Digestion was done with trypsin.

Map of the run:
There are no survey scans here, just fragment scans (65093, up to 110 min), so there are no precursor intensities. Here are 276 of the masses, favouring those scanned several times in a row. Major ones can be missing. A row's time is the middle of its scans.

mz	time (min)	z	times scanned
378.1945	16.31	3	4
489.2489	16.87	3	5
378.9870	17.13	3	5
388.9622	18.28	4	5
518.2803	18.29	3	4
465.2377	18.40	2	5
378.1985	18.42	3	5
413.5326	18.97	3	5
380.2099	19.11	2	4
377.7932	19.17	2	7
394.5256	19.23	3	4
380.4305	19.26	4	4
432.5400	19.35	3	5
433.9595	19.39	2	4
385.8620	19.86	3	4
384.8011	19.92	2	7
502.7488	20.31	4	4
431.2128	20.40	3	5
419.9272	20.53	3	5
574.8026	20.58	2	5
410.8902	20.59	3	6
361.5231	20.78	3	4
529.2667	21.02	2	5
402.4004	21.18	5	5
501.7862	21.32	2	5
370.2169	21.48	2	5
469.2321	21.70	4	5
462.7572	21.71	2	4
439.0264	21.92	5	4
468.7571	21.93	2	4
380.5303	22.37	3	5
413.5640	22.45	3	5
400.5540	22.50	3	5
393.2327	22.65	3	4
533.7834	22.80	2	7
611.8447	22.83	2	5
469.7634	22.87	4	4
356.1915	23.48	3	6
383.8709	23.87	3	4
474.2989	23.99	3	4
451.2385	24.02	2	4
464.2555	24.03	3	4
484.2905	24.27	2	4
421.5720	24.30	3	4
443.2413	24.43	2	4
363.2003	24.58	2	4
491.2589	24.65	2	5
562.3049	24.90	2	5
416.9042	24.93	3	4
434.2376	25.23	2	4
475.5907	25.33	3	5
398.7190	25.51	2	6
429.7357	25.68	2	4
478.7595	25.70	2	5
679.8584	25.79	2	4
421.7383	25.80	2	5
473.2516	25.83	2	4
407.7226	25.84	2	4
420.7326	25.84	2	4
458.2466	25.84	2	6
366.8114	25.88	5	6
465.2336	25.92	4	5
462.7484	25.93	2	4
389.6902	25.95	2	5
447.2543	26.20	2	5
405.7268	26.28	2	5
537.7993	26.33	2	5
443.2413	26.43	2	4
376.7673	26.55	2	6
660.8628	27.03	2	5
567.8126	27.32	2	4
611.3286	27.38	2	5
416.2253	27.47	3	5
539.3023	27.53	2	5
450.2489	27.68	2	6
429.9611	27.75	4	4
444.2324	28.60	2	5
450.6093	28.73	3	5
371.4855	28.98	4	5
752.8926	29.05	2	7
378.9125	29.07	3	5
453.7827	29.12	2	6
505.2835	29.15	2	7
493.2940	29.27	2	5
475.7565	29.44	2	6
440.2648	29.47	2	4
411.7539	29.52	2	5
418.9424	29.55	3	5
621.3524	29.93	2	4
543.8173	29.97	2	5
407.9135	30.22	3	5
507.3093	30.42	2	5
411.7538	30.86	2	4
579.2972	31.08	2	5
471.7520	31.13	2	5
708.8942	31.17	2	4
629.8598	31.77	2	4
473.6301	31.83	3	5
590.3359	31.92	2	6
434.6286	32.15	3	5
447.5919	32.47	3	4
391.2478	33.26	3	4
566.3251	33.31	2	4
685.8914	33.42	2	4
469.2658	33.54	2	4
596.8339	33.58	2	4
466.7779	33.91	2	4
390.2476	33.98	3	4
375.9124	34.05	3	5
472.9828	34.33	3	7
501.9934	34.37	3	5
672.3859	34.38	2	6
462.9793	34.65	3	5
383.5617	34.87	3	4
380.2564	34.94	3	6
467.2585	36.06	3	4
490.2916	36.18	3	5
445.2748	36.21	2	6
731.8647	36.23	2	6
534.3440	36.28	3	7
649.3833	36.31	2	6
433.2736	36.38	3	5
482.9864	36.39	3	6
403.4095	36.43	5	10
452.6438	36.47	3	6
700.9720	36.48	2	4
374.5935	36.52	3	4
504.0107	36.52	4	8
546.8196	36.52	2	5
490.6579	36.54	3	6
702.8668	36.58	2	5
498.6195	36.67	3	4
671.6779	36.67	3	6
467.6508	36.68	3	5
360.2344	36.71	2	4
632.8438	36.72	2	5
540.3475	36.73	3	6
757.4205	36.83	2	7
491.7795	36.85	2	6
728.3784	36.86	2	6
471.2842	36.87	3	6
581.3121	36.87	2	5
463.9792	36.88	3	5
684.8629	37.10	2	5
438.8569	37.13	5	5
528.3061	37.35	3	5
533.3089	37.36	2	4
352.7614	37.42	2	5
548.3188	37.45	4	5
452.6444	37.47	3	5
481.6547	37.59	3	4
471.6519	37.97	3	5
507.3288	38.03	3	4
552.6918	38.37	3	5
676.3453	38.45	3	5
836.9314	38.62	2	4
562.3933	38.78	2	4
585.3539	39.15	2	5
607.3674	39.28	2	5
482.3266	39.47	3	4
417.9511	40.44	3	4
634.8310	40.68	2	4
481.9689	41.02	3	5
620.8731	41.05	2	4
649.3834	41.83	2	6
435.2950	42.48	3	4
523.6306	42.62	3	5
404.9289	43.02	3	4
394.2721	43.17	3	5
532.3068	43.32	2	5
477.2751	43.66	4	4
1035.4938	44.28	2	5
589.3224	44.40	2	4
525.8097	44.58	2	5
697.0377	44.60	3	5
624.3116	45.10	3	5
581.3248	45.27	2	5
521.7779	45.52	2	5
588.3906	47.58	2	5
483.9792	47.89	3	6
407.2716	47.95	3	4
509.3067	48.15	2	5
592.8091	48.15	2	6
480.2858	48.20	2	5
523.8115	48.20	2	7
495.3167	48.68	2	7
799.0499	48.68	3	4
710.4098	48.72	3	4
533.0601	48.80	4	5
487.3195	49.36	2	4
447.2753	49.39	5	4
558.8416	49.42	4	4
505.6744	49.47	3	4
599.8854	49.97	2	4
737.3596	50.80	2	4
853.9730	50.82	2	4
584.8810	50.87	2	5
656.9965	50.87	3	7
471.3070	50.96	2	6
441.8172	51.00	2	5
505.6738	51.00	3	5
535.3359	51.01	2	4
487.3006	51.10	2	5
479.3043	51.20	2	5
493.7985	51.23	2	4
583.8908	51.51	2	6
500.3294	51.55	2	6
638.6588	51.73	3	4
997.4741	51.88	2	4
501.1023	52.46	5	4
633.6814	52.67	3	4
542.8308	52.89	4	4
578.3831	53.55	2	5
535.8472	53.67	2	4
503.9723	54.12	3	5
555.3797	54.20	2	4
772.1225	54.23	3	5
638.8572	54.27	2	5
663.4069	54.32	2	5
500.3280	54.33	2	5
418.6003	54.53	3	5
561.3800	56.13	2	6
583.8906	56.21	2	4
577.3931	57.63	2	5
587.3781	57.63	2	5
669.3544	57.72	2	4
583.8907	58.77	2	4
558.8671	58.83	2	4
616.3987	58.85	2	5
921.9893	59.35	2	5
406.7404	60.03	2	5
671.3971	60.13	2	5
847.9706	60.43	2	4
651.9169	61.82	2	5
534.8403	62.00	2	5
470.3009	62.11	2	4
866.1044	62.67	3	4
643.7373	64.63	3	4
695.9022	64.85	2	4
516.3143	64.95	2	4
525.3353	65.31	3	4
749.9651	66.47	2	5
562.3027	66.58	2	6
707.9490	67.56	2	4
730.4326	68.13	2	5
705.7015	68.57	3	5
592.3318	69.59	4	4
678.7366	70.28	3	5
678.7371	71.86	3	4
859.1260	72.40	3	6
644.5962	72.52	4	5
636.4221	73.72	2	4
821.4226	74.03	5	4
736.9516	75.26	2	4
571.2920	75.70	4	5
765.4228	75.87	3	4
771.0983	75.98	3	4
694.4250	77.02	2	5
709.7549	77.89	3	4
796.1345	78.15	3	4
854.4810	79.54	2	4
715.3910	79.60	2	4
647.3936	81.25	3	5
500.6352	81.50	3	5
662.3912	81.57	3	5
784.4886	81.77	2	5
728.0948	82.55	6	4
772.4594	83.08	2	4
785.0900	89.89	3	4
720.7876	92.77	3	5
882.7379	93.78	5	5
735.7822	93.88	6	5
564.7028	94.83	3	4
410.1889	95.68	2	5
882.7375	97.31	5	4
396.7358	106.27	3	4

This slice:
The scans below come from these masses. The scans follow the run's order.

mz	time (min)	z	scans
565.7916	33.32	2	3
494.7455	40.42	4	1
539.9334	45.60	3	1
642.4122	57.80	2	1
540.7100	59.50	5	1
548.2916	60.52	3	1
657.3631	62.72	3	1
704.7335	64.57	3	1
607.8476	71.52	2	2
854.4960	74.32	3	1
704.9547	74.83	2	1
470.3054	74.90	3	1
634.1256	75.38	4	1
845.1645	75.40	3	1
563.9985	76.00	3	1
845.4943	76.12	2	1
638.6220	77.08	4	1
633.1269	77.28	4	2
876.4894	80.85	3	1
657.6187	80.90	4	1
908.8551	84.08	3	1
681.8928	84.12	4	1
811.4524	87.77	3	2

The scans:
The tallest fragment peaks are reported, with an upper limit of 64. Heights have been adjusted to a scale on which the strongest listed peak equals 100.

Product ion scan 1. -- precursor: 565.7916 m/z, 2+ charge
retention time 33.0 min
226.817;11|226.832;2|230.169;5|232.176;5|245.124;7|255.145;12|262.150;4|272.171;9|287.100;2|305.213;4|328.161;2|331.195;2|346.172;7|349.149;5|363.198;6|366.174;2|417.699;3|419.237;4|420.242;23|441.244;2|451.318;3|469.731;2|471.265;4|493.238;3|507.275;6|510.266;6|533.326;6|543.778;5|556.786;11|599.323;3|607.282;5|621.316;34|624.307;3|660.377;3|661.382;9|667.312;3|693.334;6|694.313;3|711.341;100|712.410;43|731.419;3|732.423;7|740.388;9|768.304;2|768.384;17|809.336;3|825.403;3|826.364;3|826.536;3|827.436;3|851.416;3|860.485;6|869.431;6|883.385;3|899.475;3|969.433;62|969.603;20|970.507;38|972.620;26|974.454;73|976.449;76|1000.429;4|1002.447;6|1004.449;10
Call: [TMTpro]-DSNFTSR
Probability: 0.99
Peak annotations:
245.124 y2-NH3
262.150 y2
305.213 tag ion
346.172 y3-NH3
349.149 internal SNF
363.198 y3
420.242 b1
493.238 y4-NH3
507.275 b2
510.266 y4
556.786 p-H2O++
607.282 y5-NH3
621.316 b3
624.307 y5
693.334 y6-H2O
694.313 y6-NH3
711.341 y6
740.388 a4
768.384 b4
851.416 b5-H2O
869.431 b5
Probably co-isolated: [TMTpro]-DIQAQPR, 2+, precursor 566.32. Ions: y2 272.171, y4 471.265, b2 533.326, y5 599.323, b3 661.382, y6 712.410, b4 732.423

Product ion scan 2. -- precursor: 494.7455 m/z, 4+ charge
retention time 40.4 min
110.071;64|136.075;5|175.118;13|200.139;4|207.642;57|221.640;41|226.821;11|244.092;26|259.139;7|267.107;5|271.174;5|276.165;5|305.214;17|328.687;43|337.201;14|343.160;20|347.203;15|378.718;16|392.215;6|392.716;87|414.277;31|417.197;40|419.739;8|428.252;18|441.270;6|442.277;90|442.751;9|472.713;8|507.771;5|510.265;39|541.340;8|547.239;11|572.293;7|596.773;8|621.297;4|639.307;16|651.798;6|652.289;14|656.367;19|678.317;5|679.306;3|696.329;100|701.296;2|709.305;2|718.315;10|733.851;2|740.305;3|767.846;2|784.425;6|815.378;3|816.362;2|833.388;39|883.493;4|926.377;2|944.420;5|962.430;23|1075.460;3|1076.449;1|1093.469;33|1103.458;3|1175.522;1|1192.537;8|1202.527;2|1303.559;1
Call: [TMTpro]-HVDQVMEHGEYATR
Probability: 0.99
Peak annotations:
110.071 Imm-H
136.075 Imm-Y
175.118 y1
221.640 b1++
244.092 internal DQ
259.139 y2-NH3
267.107 internal EH
271.174 b2++
276.165 y2
305.214 tag ion
328.687 b3++
343.160 internal VDQ
347.203 y3
392.716 b4++
414.277 a1
417.197 y7++
442.277 b1
472.713 y8-H2O++
507.771 b6++
510.265 y4
541.340 b2
547.239 y9++
572.293 b7++
596.773 y10++
621.297 y5-H2O
639.307 y5
651.798 y11-H2O++
652.289 y11-NH3++
656.367 b3
678.317 y6-H2O
679.306 y6-NH3
696.329 y6
709.305 y12-H2O++
718.315 y12++
733.851 b10++
767.846 y13++
784.425 b4
815.378 b11++
816.362 y7-NH3
833.388 y7
883.493 b5
944.420 y8-H2O
962.430 y8
1075.460 y9-H2O
1076.449 y9-NH3
1093.469 y9
1192.537 y10
1303.559 y11-NH3

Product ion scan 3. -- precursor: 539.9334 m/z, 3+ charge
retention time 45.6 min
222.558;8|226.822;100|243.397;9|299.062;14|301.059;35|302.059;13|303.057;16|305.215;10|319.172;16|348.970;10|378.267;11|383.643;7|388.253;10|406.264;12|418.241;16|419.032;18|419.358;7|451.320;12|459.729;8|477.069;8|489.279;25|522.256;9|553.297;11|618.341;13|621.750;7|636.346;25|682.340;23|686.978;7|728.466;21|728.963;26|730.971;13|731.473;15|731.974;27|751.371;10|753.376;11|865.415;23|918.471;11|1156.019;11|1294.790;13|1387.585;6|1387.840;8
Call: [TMTpro]-TM[Oxidation]EANDFAVGSR
Probability: 0.99
Peak annotations:
305.215 tag ion
319.172 y3
378.267 a1
406.264 b1
418.241 y4
459.729 y9-H2O++
489.279 y5
553.297 b2
618.341 y6-H2O
636.346 y6
682.340 b3
751.371 y7
753.376 b4
865.415 y8

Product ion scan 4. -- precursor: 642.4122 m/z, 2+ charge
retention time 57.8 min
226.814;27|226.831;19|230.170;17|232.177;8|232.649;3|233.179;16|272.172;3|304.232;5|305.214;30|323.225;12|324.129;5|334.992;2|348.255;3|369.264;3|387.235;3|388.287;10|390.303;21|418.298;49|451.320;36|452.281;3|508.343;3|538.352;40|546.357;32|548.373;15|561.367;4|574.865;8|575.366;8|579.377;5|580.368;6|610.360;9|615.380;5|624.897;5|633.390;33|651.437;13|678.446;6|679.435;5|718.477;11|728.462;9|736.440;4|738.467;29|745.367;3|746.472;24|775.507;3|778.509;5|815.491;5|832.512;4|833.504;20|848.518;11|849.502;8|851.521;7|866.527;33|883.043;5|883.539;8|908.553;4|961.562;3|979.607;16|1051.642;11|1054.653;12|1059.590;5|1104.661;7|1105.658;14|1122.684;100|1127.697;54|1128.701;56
Call: unidentified

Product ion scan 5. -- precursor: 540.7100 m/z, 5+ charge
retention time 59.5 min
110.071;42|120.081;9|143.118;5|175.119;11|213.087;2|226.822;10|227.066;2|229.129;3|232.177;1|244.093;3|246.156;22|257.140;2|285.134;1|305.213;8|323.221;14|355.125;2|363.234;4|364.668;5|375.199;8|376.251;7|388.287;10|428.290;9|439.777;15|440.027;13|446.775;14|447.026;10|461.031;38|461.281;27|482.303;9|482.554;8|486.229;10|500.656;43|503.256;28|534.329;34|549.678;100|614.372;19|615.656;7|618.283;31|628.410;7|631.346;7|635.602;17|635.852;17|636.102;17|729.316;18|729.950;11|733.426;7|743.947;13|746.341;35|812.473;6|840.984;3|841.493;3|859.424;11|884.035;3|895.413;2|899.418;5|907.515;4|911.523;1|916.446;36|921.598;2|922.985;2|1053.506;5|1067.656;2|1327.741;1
Call: [TMTpro]-ALRPLPDK[TMTpro]FHGLQDQEAR
Probability: 0.99
Peak annotations:
110.071 Imm-H
120.081 Imm-F
175.119 y1
213.087 internal PD
229.129 y2-NH3
244.093 internal QD
246.156 y2
257.140 internal FH-CO
285.134 internal FH
305.213 tag ion
323.221 b3++
363.234 b4-NH3++
364.668 y6-H2O++
375.199 y3
376.251 b1
428.290 b5++
486.229 y4-NH3
500.656 b8+++
503.256 y4
534.329 b7++
549.678 b9+++
614.372 b11+++
615.656 y13+++
618.283 y5
628.410 b3-NH3
729.316 y6-NH3
746.341 y6
859.424 y7
884.035 b10-NH3++
899.418 y8-NH3
916.446 y8
922.985 y13++
1053.506 y9
1067.656 b7

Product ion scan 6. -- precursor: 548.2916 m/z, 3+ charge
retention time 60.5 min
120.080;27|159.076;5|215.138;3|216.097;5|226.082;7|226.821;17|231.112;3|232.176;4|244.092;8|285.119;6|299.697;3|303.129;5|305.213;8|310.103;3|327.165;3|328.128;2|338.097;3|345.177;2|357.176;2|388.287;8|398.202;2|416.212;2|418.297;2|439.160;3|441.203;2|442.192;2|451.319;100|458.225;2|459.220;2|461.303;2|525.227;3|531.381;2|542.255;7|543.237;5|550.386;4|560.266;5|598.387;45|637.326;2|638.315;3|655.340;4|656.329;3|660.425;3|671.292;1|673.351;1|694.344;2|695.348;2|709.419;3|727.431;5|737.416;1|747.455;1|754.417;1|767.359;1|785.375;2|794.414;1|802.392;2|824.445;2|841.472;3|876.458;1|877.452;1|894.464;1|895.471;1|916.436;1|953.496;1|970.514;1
Call: TGVSNTLENEFK[TMTpro]
Probability: 0.99
Peak annotations:
120.080 Imm-F
159.076 b2
215.138 internal TL
216.097 internal NT
226.082 internal EN-H2O
244.092 internal EN
285.119 internal SNT-H2O
299.697 y2++
303.129 internal SNT
305.213 tag ion
327.165 b4-H2O
345.177 b4
357.176 internal LEN
416.212 internal SNTL
442.192 b5-NH3
451.319 y1
458.225 internal NTLE
459.220 b5
542.255 b6-H2O
543.237 b6-NH3
560.266 b6
598.387 y2
655.340 b7-H2O
656.329 b7-NH3
673.351 b7
709.419 y3-H2O
727.431 y3
802.392 b8
824.445 y4-NH3
841.472 y4
916.436 b9
953.496 y5-NH3
970.514 y5

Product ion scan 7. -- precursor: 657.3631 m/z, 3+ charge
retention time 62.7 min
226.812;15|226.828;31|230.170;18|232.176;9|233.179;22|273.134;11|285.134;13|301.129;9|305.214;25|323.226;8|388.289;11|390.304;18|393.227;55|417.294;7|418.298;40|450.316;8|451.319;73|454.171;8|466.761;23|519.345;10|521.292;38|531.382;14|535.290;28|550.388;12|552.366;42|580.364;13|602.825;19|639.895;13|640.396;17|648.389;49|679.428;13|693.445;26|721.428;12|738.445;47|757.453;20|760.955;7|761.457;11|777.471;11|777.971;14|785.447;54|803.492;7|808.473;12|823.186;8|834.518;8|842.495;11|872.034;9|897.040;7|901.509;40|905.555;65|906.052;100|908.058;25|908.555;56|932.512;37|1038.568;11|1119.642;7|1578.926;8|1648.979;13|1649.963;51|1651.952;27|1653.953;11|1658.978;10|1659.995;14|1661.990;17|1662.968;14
Call: [TMTpro]-LTEHFHYWTK[TMTpro]
Probability: 0.99
Peak annotations:
305.214 tag ion
390.304 a1
393.227 b4++
418.298 b1
451.319 y1
466.761 b5++
519.345 b2
535.290 b6++
552.366 y2
648.389 b3
738.445 y3
757.453 a4
785.447 b4
901.509 y4
932.512 b5
1038.568 y5

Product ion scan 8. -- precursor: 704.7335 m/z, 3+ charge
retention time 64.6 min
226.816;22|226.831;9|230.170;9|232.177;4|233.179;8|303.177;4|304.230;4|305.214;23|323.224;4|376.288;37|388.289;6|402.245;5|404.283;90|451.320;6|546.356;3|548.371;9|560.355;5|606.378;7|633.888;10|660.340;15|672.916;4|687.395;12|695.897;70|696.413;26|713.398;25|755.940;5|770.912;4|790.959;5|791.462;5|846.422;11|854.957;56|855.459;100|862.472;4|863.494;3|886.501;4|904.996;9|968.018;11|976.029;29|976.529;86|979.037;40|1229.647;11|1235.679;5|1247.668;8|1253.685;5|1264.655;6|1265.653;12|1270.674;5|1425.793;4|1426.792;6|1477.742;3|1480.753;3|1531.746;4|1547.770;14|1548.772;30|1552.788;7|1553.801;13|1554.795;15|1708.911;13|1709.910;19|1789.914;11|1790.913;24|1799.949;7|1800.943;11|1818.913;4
Call: [TMTpro]-VPADK[TMTpro]FWGAQTQR
Probability: 0.99
Peak annotations:
303.177 y2
305.214 tag ion
376.288 a1
404.283 b1
560.355 b5++
633.888 b6++
660.340 y6
687.395 b4
713.398 y9++
770.912 y10++
790.959 b9++
791.462 b9++ M+1
846.422 y7
854.957 y12++
855.459 y12++ M+1
863.494 internal PADK[TMTpro]F
1425.793 y9
1426.792 y9 M+1
1708.911 y12
1709.910 y12 M+1

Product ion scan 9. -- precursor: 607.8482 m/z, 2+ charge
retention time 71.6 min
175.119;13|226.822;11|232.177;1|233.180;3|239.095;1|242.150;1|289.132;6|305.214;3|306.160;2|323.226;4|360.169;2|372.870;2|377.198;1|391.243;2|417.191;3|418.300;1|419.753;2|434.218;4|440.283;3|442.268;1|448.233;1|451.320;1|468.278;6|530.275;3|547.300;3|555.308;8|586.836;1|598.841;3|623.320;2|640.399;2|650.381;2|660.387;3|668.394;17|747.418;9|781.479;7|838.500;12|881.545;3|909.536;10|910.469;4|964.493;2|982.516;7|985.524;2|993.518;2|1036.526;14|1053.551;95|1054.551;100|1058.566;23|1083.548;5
Call: [TMTpro]-YSLLGAMR
Probability: 0.99
Peak annotations:
175.119 y1
242.150 internal LGA
289.132 y2-NH3
305.214 tag ion
306.160 y2
360.169 y3-NH3
377.198 y3
417.191 y4-NH3
434.218 y4
440.283 a1
468.278 b1
530.275 y5-NH3
547.300 y5
555.308 b2
598.841 p-H2O++
640.399 a3
650.381 b3-H2O
660.387 y6
668.394 b3
747.418 y7
781.479 b4
838.500 b5
881.545 a6
909.536 b6

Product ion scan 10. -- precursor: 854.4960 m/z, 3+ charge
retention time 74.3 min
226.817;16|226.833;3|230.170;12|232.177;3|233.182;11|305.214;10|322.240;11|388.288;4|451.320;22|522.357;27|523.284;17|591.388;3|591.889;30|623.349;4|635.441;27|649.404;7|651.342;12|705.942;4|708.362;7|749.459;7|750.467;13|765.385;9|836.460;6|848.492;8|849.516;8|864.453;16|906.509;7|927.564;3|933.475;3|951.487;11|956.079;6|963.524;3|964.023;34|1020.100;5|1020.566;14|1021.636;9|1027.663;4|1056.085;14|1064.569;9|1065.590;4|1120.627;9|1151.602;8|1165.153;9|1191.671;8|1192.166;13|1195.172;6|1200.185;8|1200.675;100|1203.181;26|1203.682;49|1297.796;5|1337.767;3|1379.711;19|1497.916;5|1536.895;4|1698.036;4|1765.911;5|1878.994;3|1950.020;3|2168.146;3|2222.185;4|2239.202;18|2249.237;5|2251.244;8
Call: [TMTpro]-W[Dioxidation]QGGVSLSLDK[TMTpro]DIAK[TMTpro]
Probability: 0.90
Peak annotations:
305.214 tag ion
451.320 y1
522.357 y2
523.284 b1
591.889 y5++
623.349 a2
635.441 y3
649.404 y6++
651.342 b2
705.942 y7++
708.362 b3
749.459 y8++
750.467 y4
765.385 b4
836.460 a5
848.492 p-H2O+++
849.516 y10++
864.453 b5
906.509 b11++
927.564 y12++
933.475 b6-H2O
951.487 b6
956.079 y13++
964.023 b12++
1020.100 y14++
1020.566 b13++
1056.085 b14++
1064.569 b7
1151.602 b8
1297.796 y6
1379.711 b10
1497.916 y8
1698.036 y10

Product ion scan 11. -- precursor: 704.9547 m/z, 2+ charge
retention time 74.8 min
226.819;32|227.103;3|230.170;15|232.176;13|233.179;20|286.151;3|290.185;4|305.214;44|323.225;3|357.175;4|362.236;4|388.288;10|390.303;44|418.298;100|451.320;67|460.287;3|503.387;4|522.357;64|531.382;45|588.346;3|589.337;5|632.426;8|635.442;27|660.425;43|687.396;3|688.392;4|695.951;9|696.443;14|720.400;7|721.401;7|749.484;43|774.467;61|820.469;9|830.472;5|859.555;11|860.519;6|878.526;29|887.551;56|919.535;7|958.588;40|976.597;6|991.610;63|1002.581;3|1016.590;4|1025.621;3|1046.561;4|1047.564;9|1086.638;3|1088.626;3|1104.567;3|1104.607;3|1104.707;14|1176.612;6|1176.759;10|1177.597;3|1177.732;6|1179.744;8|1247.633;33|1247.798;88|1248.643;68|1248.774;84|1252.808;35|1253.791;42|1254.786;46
Call: [TMTpro]-ILENLAK[TMTpro]
Probability: 0.99
Peak annotations:
305.214 tag ion
357.175 internal LEN
390.303 a1
418.298 b1
451.320 y1
503.387 a2
522.357 y2
531.382 b2
632.426 a3
635.442 y3
660.425 b3
695.951 p-H2O++
696.443 p-NH3++
749.484 y4
774.467 b4
859.555 a5
860.519 y5-H2O
878.526 y5
887.551 b5
958.588 b6
991.610 y6

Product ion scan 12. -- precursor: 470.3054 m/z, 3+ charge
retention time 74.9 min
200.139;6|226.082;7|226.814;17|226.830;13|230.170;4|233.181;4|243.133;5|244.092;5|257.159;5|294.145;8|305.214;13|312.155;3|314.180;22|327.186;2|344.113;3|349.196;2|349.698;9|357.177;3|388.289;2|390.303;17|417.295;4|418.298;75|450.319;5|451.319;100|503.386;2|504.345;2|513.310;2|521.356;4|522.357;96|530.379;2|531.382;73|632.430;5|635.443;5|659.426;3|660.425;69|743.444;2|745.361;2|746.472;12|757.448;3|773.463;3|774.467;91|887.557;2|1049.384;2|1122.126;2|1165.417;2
The same neutral mass as scan 11, in a different charge state and at about the same time. The peaks in common include that scan's b1, b2, b3, b4, b5, y1, y2 and y3.
Call: [TMTpro]-ILENLAK[TMTpro]
Probability: 0.95
Peak annotations:
226.082 internal EN-H2O
243.133 internal LE
244.092 internal EN
305.214 tag ion
357.177 internal LEN
390.303 a1
418.298 b1
451.319 y1
503.386 a2
504.345 y2-H2O
522.357 y2
531.382 b2
632.430 a3
635.443 y3
660.425 b3
746.472 a4
757.448 b4-NH3
774.467 b4
887.557 b5

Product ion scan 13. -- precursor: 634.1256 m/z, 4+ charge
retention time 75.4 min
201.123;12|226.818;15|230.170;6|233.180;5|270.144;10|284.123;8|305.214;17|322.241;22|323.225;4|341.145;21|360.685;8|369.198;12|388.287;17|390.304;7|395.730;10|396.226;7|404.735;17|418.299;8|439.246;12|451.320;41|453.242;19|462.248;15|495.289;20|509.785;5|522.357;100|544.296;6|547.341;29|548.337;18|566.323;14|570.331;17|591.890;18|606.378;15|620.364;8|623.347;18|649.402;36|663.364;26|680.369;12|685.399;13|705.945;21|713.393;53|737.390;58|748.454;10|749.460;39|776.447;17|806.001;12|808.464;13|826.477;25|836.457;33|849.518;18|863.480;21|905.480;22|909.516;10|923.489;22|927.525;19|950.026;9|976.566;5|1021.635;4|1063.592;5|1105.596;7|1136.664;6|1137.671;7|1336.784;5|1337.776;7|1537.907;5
Against scan 10, the neutral mass is about 27.99 Da lighter. Shared peaks include that scan's y1, y2, y5++, y6++, y7++, y8++ and y10++. Moved by the same mass: scan 10's b1 to 495.289, b2 to 623.347, b3 to 680.369, b4 to 737.390, b5 to 836.457.
Call: [TMTpro]-W[Trp->Kynurenin]QGGVSLSLDK[TMTpro]DIAK[TMTpro]
Probability: 0.90
Peak annotations:
201.123 internal SL
305.214 tag ion
451.320 y1
495.289 b1
522.357 y2
548.337 internal DK[TMTpro]
591.890 y5++
623.347 b2
649.402 y6++
663.364 internal DK[TMTpro]D
680.369 b3
705.945 y7++
737.390 b4
748.454 internal SLDK[TMTpro]
749.460 y8++
776.447 internal LDK[TMTpro]D
806.001 y9++
808.464 a5
836.457 b5
849.518 y10++
905.480 b6-H2O
923.489 b6
950.026 b12++
1105.596 b8-H2O

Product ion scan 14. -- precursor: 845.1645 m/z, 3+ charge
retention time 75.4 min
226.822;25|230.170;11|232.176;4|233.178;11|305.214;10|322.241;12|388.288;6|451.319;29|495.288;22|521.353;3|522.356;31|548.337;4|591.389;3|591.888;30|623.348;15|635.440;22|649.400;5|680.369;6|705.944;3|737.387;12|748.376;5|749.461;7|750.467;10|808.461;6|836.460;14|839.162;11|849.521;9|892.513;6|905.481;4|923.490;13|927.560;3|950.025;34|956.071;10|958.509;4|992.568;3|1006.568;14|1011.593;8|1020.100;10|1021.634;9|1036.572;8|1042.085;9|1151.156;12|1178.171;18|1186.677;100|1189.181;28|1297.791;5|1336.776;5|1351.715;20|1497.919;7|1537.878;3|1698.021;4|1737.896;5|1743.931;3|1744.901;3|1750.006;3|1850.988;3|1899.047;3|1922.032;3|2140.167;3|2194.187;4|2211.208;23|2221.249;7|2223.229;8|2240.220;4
Same neutral mass as scan 13, in a different charge state and at about the same time. Shared peaks include scan 13's b12++, y1, y2, y5++, y6++, y7++, y8++ and y10++.
Call: [TMTpro]-W[Trp->Kynurenin]QGGVSLSLDK[TMTpro]DIAK[TMTpro]
Probability: 0.90
Peak annotations:
305.214 tag ion
451.319 y1
495.288 b1
522.356 y2
548.337 internal DK[TMTpro]
591.888 y5++
623.348 b2
635.440 y3
649.400 y6++
680.369 b3
705.944 y7++
737.387 b4
749.461 y8++
750.467 y4
808.461 a5
836.460 b5
839.162 p-H2O+++
849.521 y10++
892.513 b11++
905.481 b6-H2O
923.490 b6
927.560 y12++
950.025 b12++
956.071 y13++
1006.568 b13++
1011.593 y14-NH3++
1020.100 y14++
1036.572 b7
1042.085 b14++
1297.791 y6
1351.715 b10
1497.919 y8
1698.021 y10
1899.047 b12

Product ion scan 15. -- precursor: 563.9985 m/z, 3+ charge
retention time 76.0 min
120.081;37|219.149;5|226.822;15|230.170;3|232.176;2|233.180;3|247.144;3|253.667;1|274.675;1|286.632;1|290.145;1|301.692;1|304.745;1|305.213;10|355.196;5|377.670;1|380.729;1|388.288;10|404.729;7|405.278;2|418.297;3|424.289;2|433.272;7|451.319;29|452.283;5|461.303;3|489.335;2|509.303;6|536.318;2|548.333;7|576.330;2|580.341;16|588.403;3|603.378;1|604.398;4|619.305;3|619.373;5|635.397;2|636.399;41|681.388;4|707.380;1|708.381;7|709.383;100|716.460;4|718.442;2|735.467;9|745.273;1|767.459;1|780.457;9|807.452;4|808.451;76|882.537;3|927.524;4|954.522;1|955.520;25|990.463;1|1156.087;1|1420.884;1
Call: [TMTpro]-FGAEVFVANK[TMTpro]
Probability: 0.99
Peak annotations:
120.081 Imm-F
219.149 internal VF-CO
247.144 internal VF
274.675 y2-NH3++
305.213 tag ion
424.289 a1
451.319 y1
452.283 b1
509.303 b2
548.333 y2-NH3
580.341 b3
619.373 y3-NH3
636.399 y3
681.388 a4
709.383 b4
718.442 y4-NH3
735.467 y4
780.457 a5
808.451 b5
882.537 y5
927.524 a6
955.520 b6

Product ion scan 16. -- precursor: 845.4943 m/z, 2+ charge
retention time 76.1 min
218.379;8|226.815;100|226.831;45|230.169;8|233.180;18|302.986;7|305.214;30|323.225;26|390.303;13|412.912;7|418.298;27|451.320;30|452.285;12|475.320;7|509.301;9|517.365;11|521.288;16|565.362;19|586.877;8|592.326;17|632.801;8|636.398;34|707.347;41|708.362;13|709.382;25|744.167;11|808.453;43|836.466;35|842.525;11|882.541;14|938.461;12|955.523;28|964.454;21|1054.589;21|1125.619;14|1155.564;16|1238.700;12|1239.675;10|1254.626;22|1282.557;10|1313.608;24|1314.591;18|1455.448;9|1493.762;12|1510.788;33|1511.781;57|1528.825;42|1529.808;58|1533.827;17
The same neutral mass as scan 15, in a different charge state and at about the same time. The peaks in common include that scan's b1, b2, b4, b5, b6, y1, y3 and y5.
Call: [TMTpro]-FGAEVFVANK[TMTpro]
Probability: 0.99
Peak annotations:
305.214 tag ion
451.320 y1
452.285 b1
509.301 b2
565.362 y2
636.398 y3
709.382 b4
808.453 b5
882.541 y5
955.523 b6
1054.589 b7
1125.619 b8
1238.700 y9
1239.675 b9

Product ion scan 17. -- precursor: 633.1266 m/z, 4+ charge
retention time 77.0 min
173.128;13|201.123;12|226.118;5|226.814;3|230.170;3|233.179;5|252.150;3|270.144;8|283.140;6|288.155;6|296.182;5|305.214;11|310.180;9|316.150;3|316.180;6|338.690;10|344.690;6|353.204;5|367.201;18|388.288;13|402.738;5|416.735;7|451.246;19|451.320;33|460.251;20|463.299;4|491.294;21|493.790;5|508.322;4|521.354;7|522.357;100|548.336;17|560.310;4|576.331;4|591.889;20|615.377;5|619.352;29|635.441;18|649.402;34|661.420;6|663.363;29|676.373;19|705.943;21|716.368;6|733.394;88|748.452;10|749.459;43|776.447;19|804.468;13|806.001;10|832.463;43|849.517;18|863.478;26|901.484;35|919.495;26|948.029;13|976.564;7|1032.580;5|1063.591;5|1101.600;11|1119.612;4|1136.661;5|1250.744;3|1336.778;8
Compared with scan 14, the neutral mass is about 3.99 Da lighter. Recurring here: that scan's y1, y2, y3, y5++, y6++, y7++, y8++ and y10++. Moved by the same mass: scan 14's b1 to 491.294, b2 to 619.352, b3 to 676.373, b4 to 733.394, b5 to 832.463.
Call: [TMTpro]-WQGGVSLSLDK[TMTpro]DIAK[TMTpro]
Probability: 0.99
Peak annotations:
173.128 internal SL-CO
201.123 internal SL
270.144 internal SLS-H2O
288.155 internal SLS
305.214 tag ion
316.150 internal SLD
451.320 y1
463.299 a1
491.294 b1
522.357 y2
548.336 internal DK[TMTpro]
591.889 y5++
619.352 b2
635.441 y3
649.402 y6++
661.420 internal LDK[TMTpro]
663.363 internal DK[TMTpro]D
676.373 b3
705.943 y7++
716.368 b4-NH3
733.394 b4
748.452 internal SLDK[TMTpro]
749.459 y8++
776.447 internal LDK[TMTpro]D
804.468 a5
806.001 y9++
832.463 b5
849.517 y10++
901.484 b6-H2O
919.495 b6
948.029 b12++
1032.580 b7
1101.600 b8-H2O
1119.612 b8

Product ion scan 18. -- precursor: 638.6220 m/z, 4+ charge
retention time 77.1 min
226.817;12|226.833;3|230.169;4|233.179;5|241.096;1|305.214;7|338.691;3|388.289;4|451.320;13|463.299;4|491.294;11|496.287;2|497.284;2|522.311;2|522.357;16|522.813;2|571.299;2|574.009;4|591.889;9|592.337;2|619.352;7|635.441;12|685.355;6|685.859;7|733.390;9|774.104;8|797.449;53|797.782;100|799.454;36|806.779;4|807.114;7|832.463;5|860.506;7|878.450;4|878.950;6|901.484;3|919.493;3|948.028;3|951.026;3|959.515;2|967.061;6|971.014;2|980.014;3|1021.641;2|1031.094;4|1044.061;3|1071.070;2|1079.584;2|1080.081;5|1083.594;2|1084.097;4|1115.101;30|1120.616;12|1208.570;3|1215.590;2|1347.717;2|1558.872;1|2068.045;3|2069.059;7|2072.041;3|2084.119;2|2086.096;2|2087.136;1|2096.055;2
Against scan 17, the neutral mass is about 21.98 Da heavier. Recurring here: that scan's b2, b4, b5, b6, y1, y2, y3 and y5++. Shifted by that mass, divided by the ion's charge: that scan's y10++ to 860.506.
Call: [TMTpro]-WQGGVSLSLDK[TMTpro]DIAK[TMTpro] with a sodium ion in place of a proton (+21.982 Da); the site is not settled
Probability: 0.90
Peak annotations:
305.214 tag ion
451.320 y1
463.299 a1
491.294 b1
522.357 y2
574.009 y10+++
591.889 y5++
619.352 b2
635.441 y3
733.390 b4
832.463 b5
860.506 y10++
901.484 b6-H2O
919.493 b6
967.061 y13++
1031.094 y14++
2084.119 b14-NH3

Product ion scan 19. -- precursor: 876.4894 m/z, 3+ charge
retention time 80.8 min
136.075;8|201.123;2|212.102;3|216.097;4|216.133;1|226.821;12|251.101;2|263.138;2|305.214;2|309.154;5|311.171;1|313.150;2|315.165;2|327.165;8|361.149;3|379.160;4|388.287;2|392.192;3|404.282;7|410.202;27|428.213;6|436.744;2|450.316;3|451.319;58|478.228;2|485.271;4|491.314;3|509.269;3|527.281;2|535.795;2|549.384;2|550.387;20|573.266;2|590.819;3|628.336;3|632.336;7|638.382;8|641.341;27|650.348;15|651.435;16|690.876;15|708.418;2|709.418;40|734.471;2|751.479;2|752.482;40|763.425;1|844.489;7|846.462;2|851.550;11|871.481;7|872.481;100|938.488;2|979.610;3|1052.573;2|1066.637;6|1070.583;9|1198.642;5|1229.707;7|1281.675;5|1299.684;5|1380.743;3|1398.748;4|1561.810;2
Call: [TMTpro]-VSFAYPTQTVYSQVTTVK[TMTpro]
Probability: 0.99
Peak annotations:
136.075 Imm-Y
201.123 internal TV
216.097 internal SQ
251.101 internal YS
263.138 internal VY
305.214 tag ion
309.154 internal PTQ-H2O
315.165 internal SQV
327.165 internal PTQ
361.149 internal YSQ-H2O
379.160 internal YSQ
404.282 b1
428.213 internal PTQT
451.319 y1
478.228 internal VYSQ
491.314 b2
527.281 internal PTQTV
550.387 y2
638.382 b3
651.435 y3
709.418 b4
734.471 y4-H2O
752.482 y4
844.489 a5
851.550 y5
872.481 b5
979.610 y6
1052.573 b7-H2O
1066.637 y7
1070.583 b7
1198.642 b8
1229.707 y8
1281.675 b9-H2O
1299.684 b9
1380.743 b10-H2O
1398.748 b10
1561.810 b11

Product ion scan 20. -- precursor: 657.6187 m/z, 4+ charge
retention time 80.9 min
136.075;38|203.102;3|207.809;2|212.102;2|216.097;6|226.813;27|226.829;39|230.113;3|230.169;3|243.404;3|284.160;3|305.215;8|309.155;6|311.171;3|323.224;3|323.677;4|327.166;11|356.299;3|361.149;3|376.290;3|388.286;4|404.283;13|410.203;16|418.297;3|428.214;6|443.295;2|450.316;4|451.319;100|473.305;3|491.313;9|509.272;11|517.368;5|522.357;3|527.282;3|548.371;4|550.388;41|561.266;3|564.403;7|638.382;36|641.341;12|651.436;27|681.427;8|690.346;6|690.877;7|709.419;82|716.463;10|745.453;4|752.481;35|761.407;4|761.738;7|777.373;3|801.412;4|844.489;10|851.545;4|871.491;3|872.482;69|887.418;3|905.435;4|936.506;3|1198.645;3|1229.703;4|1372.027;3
Same neutral mass as scan 19, at another charge and at about the same time. Shared peaks include that scan's b5, b8, y1, y2, y3, y4, y5 and y8.
Call: [TMTpro]-VSFAYPTQTVYSQVTTVK[TMTpro]
Probability: 0.99
Peak annotations:
136.075 Imm-Y
203.102 internal TT
212.102 internal TQ-H2O
216.097 internal SQ
230.113 internal TQ
305.215 tag ion
309.155 internal PTQ-H2O
327.166 internal PTQ
376.290 a1
404.283 b1
428.214 internal PTQT
451.319 y1
473.305 b2-H2O
491.313 b2
527.282 internal PTQTV
550.388 y2
638.382 b3
651.436 y3
681.427 a4
690.346 internal PTQTVY
709.419 b4
752.481 y4
844.489 a5
851.545 y5
872.482 b5
1198.645 b8
1229.703 y8

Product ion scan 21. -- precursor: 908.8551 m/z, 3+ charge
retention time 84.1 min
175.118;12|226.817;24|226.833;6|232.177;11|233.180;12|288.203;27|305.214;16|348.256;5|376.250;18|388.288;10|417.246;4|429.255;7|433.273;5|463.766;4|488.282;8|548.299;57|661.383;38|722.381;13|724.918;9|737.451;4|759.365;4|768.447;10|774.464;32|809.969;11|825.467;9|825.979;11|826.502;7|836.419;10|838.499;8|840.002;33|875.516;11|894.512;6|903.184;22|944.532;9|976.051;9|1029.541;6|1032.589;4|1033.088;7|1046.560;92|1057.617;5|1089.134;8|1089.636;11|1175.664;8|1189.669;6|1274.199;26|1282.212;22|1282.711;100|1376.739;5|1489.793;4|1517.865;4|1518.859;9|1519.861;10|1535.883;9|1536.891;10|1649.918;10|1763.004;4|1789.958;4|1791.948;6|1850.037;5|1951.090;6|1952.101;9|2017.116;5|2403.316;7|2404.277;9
Call: [TMTpro]-AGDIITSLNGK[TMTpro]PLNSFAELR
Probability: 0.99
Peak annotations:
175.118 y1
288.203 y2
305.214 tag ion
348.256 a1
376.250 b1
417.246 y3
433.273 b2
488.282 y4
548.299 b3
661.383 b4
722.381 y6
768.447 y11++
774.464 b5
825.467 y12++
836.419 y7
840.002 b11++
875.516 b6
903.184 p-NH3+++
944.532 b7-H2O
976.051 y15++
1029.541 y9-NH3
1032.589 y16++
1033.088 y16++ M+1
1046.560 y9
1057.617 b8-H2O
1089.134 y17++
1089.636 y17++ M+1
1189.669 b9
1517.865 y11-H2O
1518.859 y11-NH3
1519.861 y11-NH3 M+1
1535.883 y11
1536.891 y11 M+1
1649.918 y12
1763.004 y13
1850.037 y14
1951.090 y15
1952.101 y15 M+1

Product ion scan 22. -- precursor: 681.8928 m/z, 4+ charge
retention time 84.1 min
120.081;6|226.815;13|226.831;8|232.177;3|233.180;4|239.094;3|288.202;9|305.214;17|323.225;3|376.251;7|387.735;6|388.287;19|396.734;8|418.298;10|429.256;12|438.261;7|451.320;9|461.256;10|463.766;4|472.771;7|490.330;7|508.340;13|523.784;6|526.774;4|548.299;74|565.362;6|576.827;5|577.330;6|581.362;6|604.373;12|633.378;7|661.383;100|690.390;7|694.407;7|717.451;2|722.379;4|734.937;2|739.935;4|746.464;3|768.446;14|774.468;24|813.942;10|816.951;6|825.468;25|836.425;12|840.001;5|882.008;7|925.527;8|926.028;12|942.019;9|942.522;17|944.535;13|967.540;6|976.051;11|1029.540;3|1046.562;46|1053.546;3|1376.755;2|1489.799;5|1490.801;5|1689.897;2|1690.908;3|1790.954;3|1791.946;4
Same neutral mass as scan 21, at another charge and at about the same time. Recurring here: scan 21's b11++, y2, y6, y7, y9, y11++, y12++ and y15++.
Call: [TMTpro]-AGDIITSLNGK[TMTpro]PLNSFAELR
Probability: 0.99
Peak annotations:
120.081 Imm-F
288.202 y2
305.214 tag ion
376.251 b1
490.330 internal GK[TMTpro]
523.784 y9++
548.299 b3
604.373 internal NGK[TMTpro]
661.383 b4
722.379 y6
739.935 y10++
768.446 y11++
774.468 b5
816.951 y12-NH3++
825.468 y12++
836.425 y7
840.001 b11++
882.008 y13++
925.527 y14++
926.028 y14++ M+1
944.535 b7-H2O
967.540 y15-NH3++
976.051 y15++
1029.540 y9-NH3
1046.562 y9

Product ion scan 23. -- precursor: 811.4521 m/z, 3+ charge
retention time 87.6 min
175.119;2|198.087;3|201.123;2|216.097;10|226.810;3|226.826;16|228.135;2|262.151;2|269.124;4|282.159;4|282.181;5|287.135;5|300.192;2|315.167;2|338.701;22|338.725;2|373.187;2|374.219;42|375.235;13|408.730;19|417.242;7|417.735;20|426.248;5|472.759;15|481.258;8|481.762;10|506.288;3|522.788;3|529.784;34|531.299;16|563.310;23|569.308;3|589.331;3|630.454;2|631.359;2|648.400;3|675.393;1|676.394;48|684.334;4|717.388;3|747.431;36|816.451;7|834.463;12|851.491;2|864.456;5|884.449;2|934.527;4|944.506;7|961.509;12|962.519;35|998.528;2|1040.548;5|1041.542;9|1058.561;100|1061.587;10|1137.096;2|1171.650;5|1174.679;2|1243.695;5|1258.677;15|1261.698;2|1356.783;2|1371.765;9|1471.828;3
Call: [TMTpro]-NSGLASQVISLPPFQVDLSR
Probability: 0.65
Other possibilities: [TMTpro]-NSGLASQVISIPPFQVDLSR, 0.35
Peak annotations (top candidate):
175.119 y1
198.087 internal SQ-H2O
201.123 internal IS
216.097 internal SQ
228.135 internal QV
262.151 y2
269.124 internal ASQ-H2O
282.181 internal VIS-H2O
287.135 internal ASQ
300.192 internal VIS
315.167 internal SQV
373.187 internal PFQ
375.235 y3
481.258 y8++
506.288 b2
529.784 y9++
563.310 b3
569.308 internal PPFQV
589.331 y5
648.400 a4
676.394 b4
684.334 internal PPFQVD
717.388 y6
747.431 b5
816.451 b6-H2O
834.463 b6
864.456 y7
934.527 a7
944.506 b7-H2O
961.509 y8
962.519 b7
1040.548 y9-H2O
1041.542 y9-NH3
1058.561 y9
1061.587 b8
1171.650 y10
1174.679 b9
1243.695 b10-H2O
1258.677 y11
1261.698 b10
1356.783 b11-H2O
1371.765 y12

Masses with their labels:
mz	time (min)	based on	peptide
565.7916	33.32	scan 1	[TMTpro]-DSNFTSR
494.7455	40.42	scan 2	[TMTpro]-HVDQVMEHGEYATR
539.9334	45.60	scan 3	[TMTpro]-TM[Oxidation]EANDFAVGSR
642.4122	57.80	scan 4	unknown
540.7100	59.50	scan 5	[TMTpro]-ALRPLPDK[TMTpro]FHGLQDQEAR
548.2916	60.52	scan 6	TGVSNTLENEFK[TMTpro]
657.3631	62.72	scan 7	[TMTpro]-LTEHFHYWTK[TMTpro]
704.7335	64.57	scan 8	[TMTpro]-VPADK[TMTpro]FWGAQTQR
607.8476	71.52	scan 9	[TMTpro]-YSLLGAMR
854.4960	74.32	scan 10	[TMTpro]-W[Dioxidation]QGGVSLSLDK[TMTpro]DIAK[TMTpro]
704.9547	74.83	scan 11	[TMTpro]-ILENLAK[TMTpro]
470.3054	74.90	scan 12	[TMTpro]-ILENLAK[TMTpro]
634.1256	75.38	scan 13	[TMTpro]-W[Trp->Kynurenin]QGGVSLSLDK[TMTpro]DIAK[TMTpro]
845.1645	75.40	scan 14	[TMTpro]-W[Trp->Kynurenin]QGGVSLSLDK[TMTpro]DIAK[TMTpro]
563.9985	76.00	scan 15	[TMTpro]-FGAEVFVANK[TMTpro]
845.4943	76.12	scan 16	[TMTpro]-FGAEVFVANK[TMTpro]
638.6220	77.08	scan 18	[TMTpro]-WQGGVSLSLDK[TMTpro]DIAK[TMTpro] with a sodium ion in place of a proton (+21.982 Da) (unlocalised)
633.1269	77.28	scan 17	[TMTpro]-WQGGVSLSLDK[TMTpro]DIAK[TMTpro]
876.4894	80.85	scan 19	[TMTpro]-VSFAYPTQTVYSQVTTVK[TMTpro]
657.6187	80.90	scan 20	[TMTpro]-VSFAYPTQTVYSQVTTVK[TMTpro]
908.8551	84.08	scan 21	[TMTpro]-AGDIITSLNGK[TMTpro]PLNSFAELR
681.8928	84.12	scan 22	[TMTpro]-AGDIITSLNGK[TMTpro]PLNSFAELR
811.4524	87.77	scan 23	[TMTpro]-NSGLASQVISLPPFQVDLSR (I or L uncertain)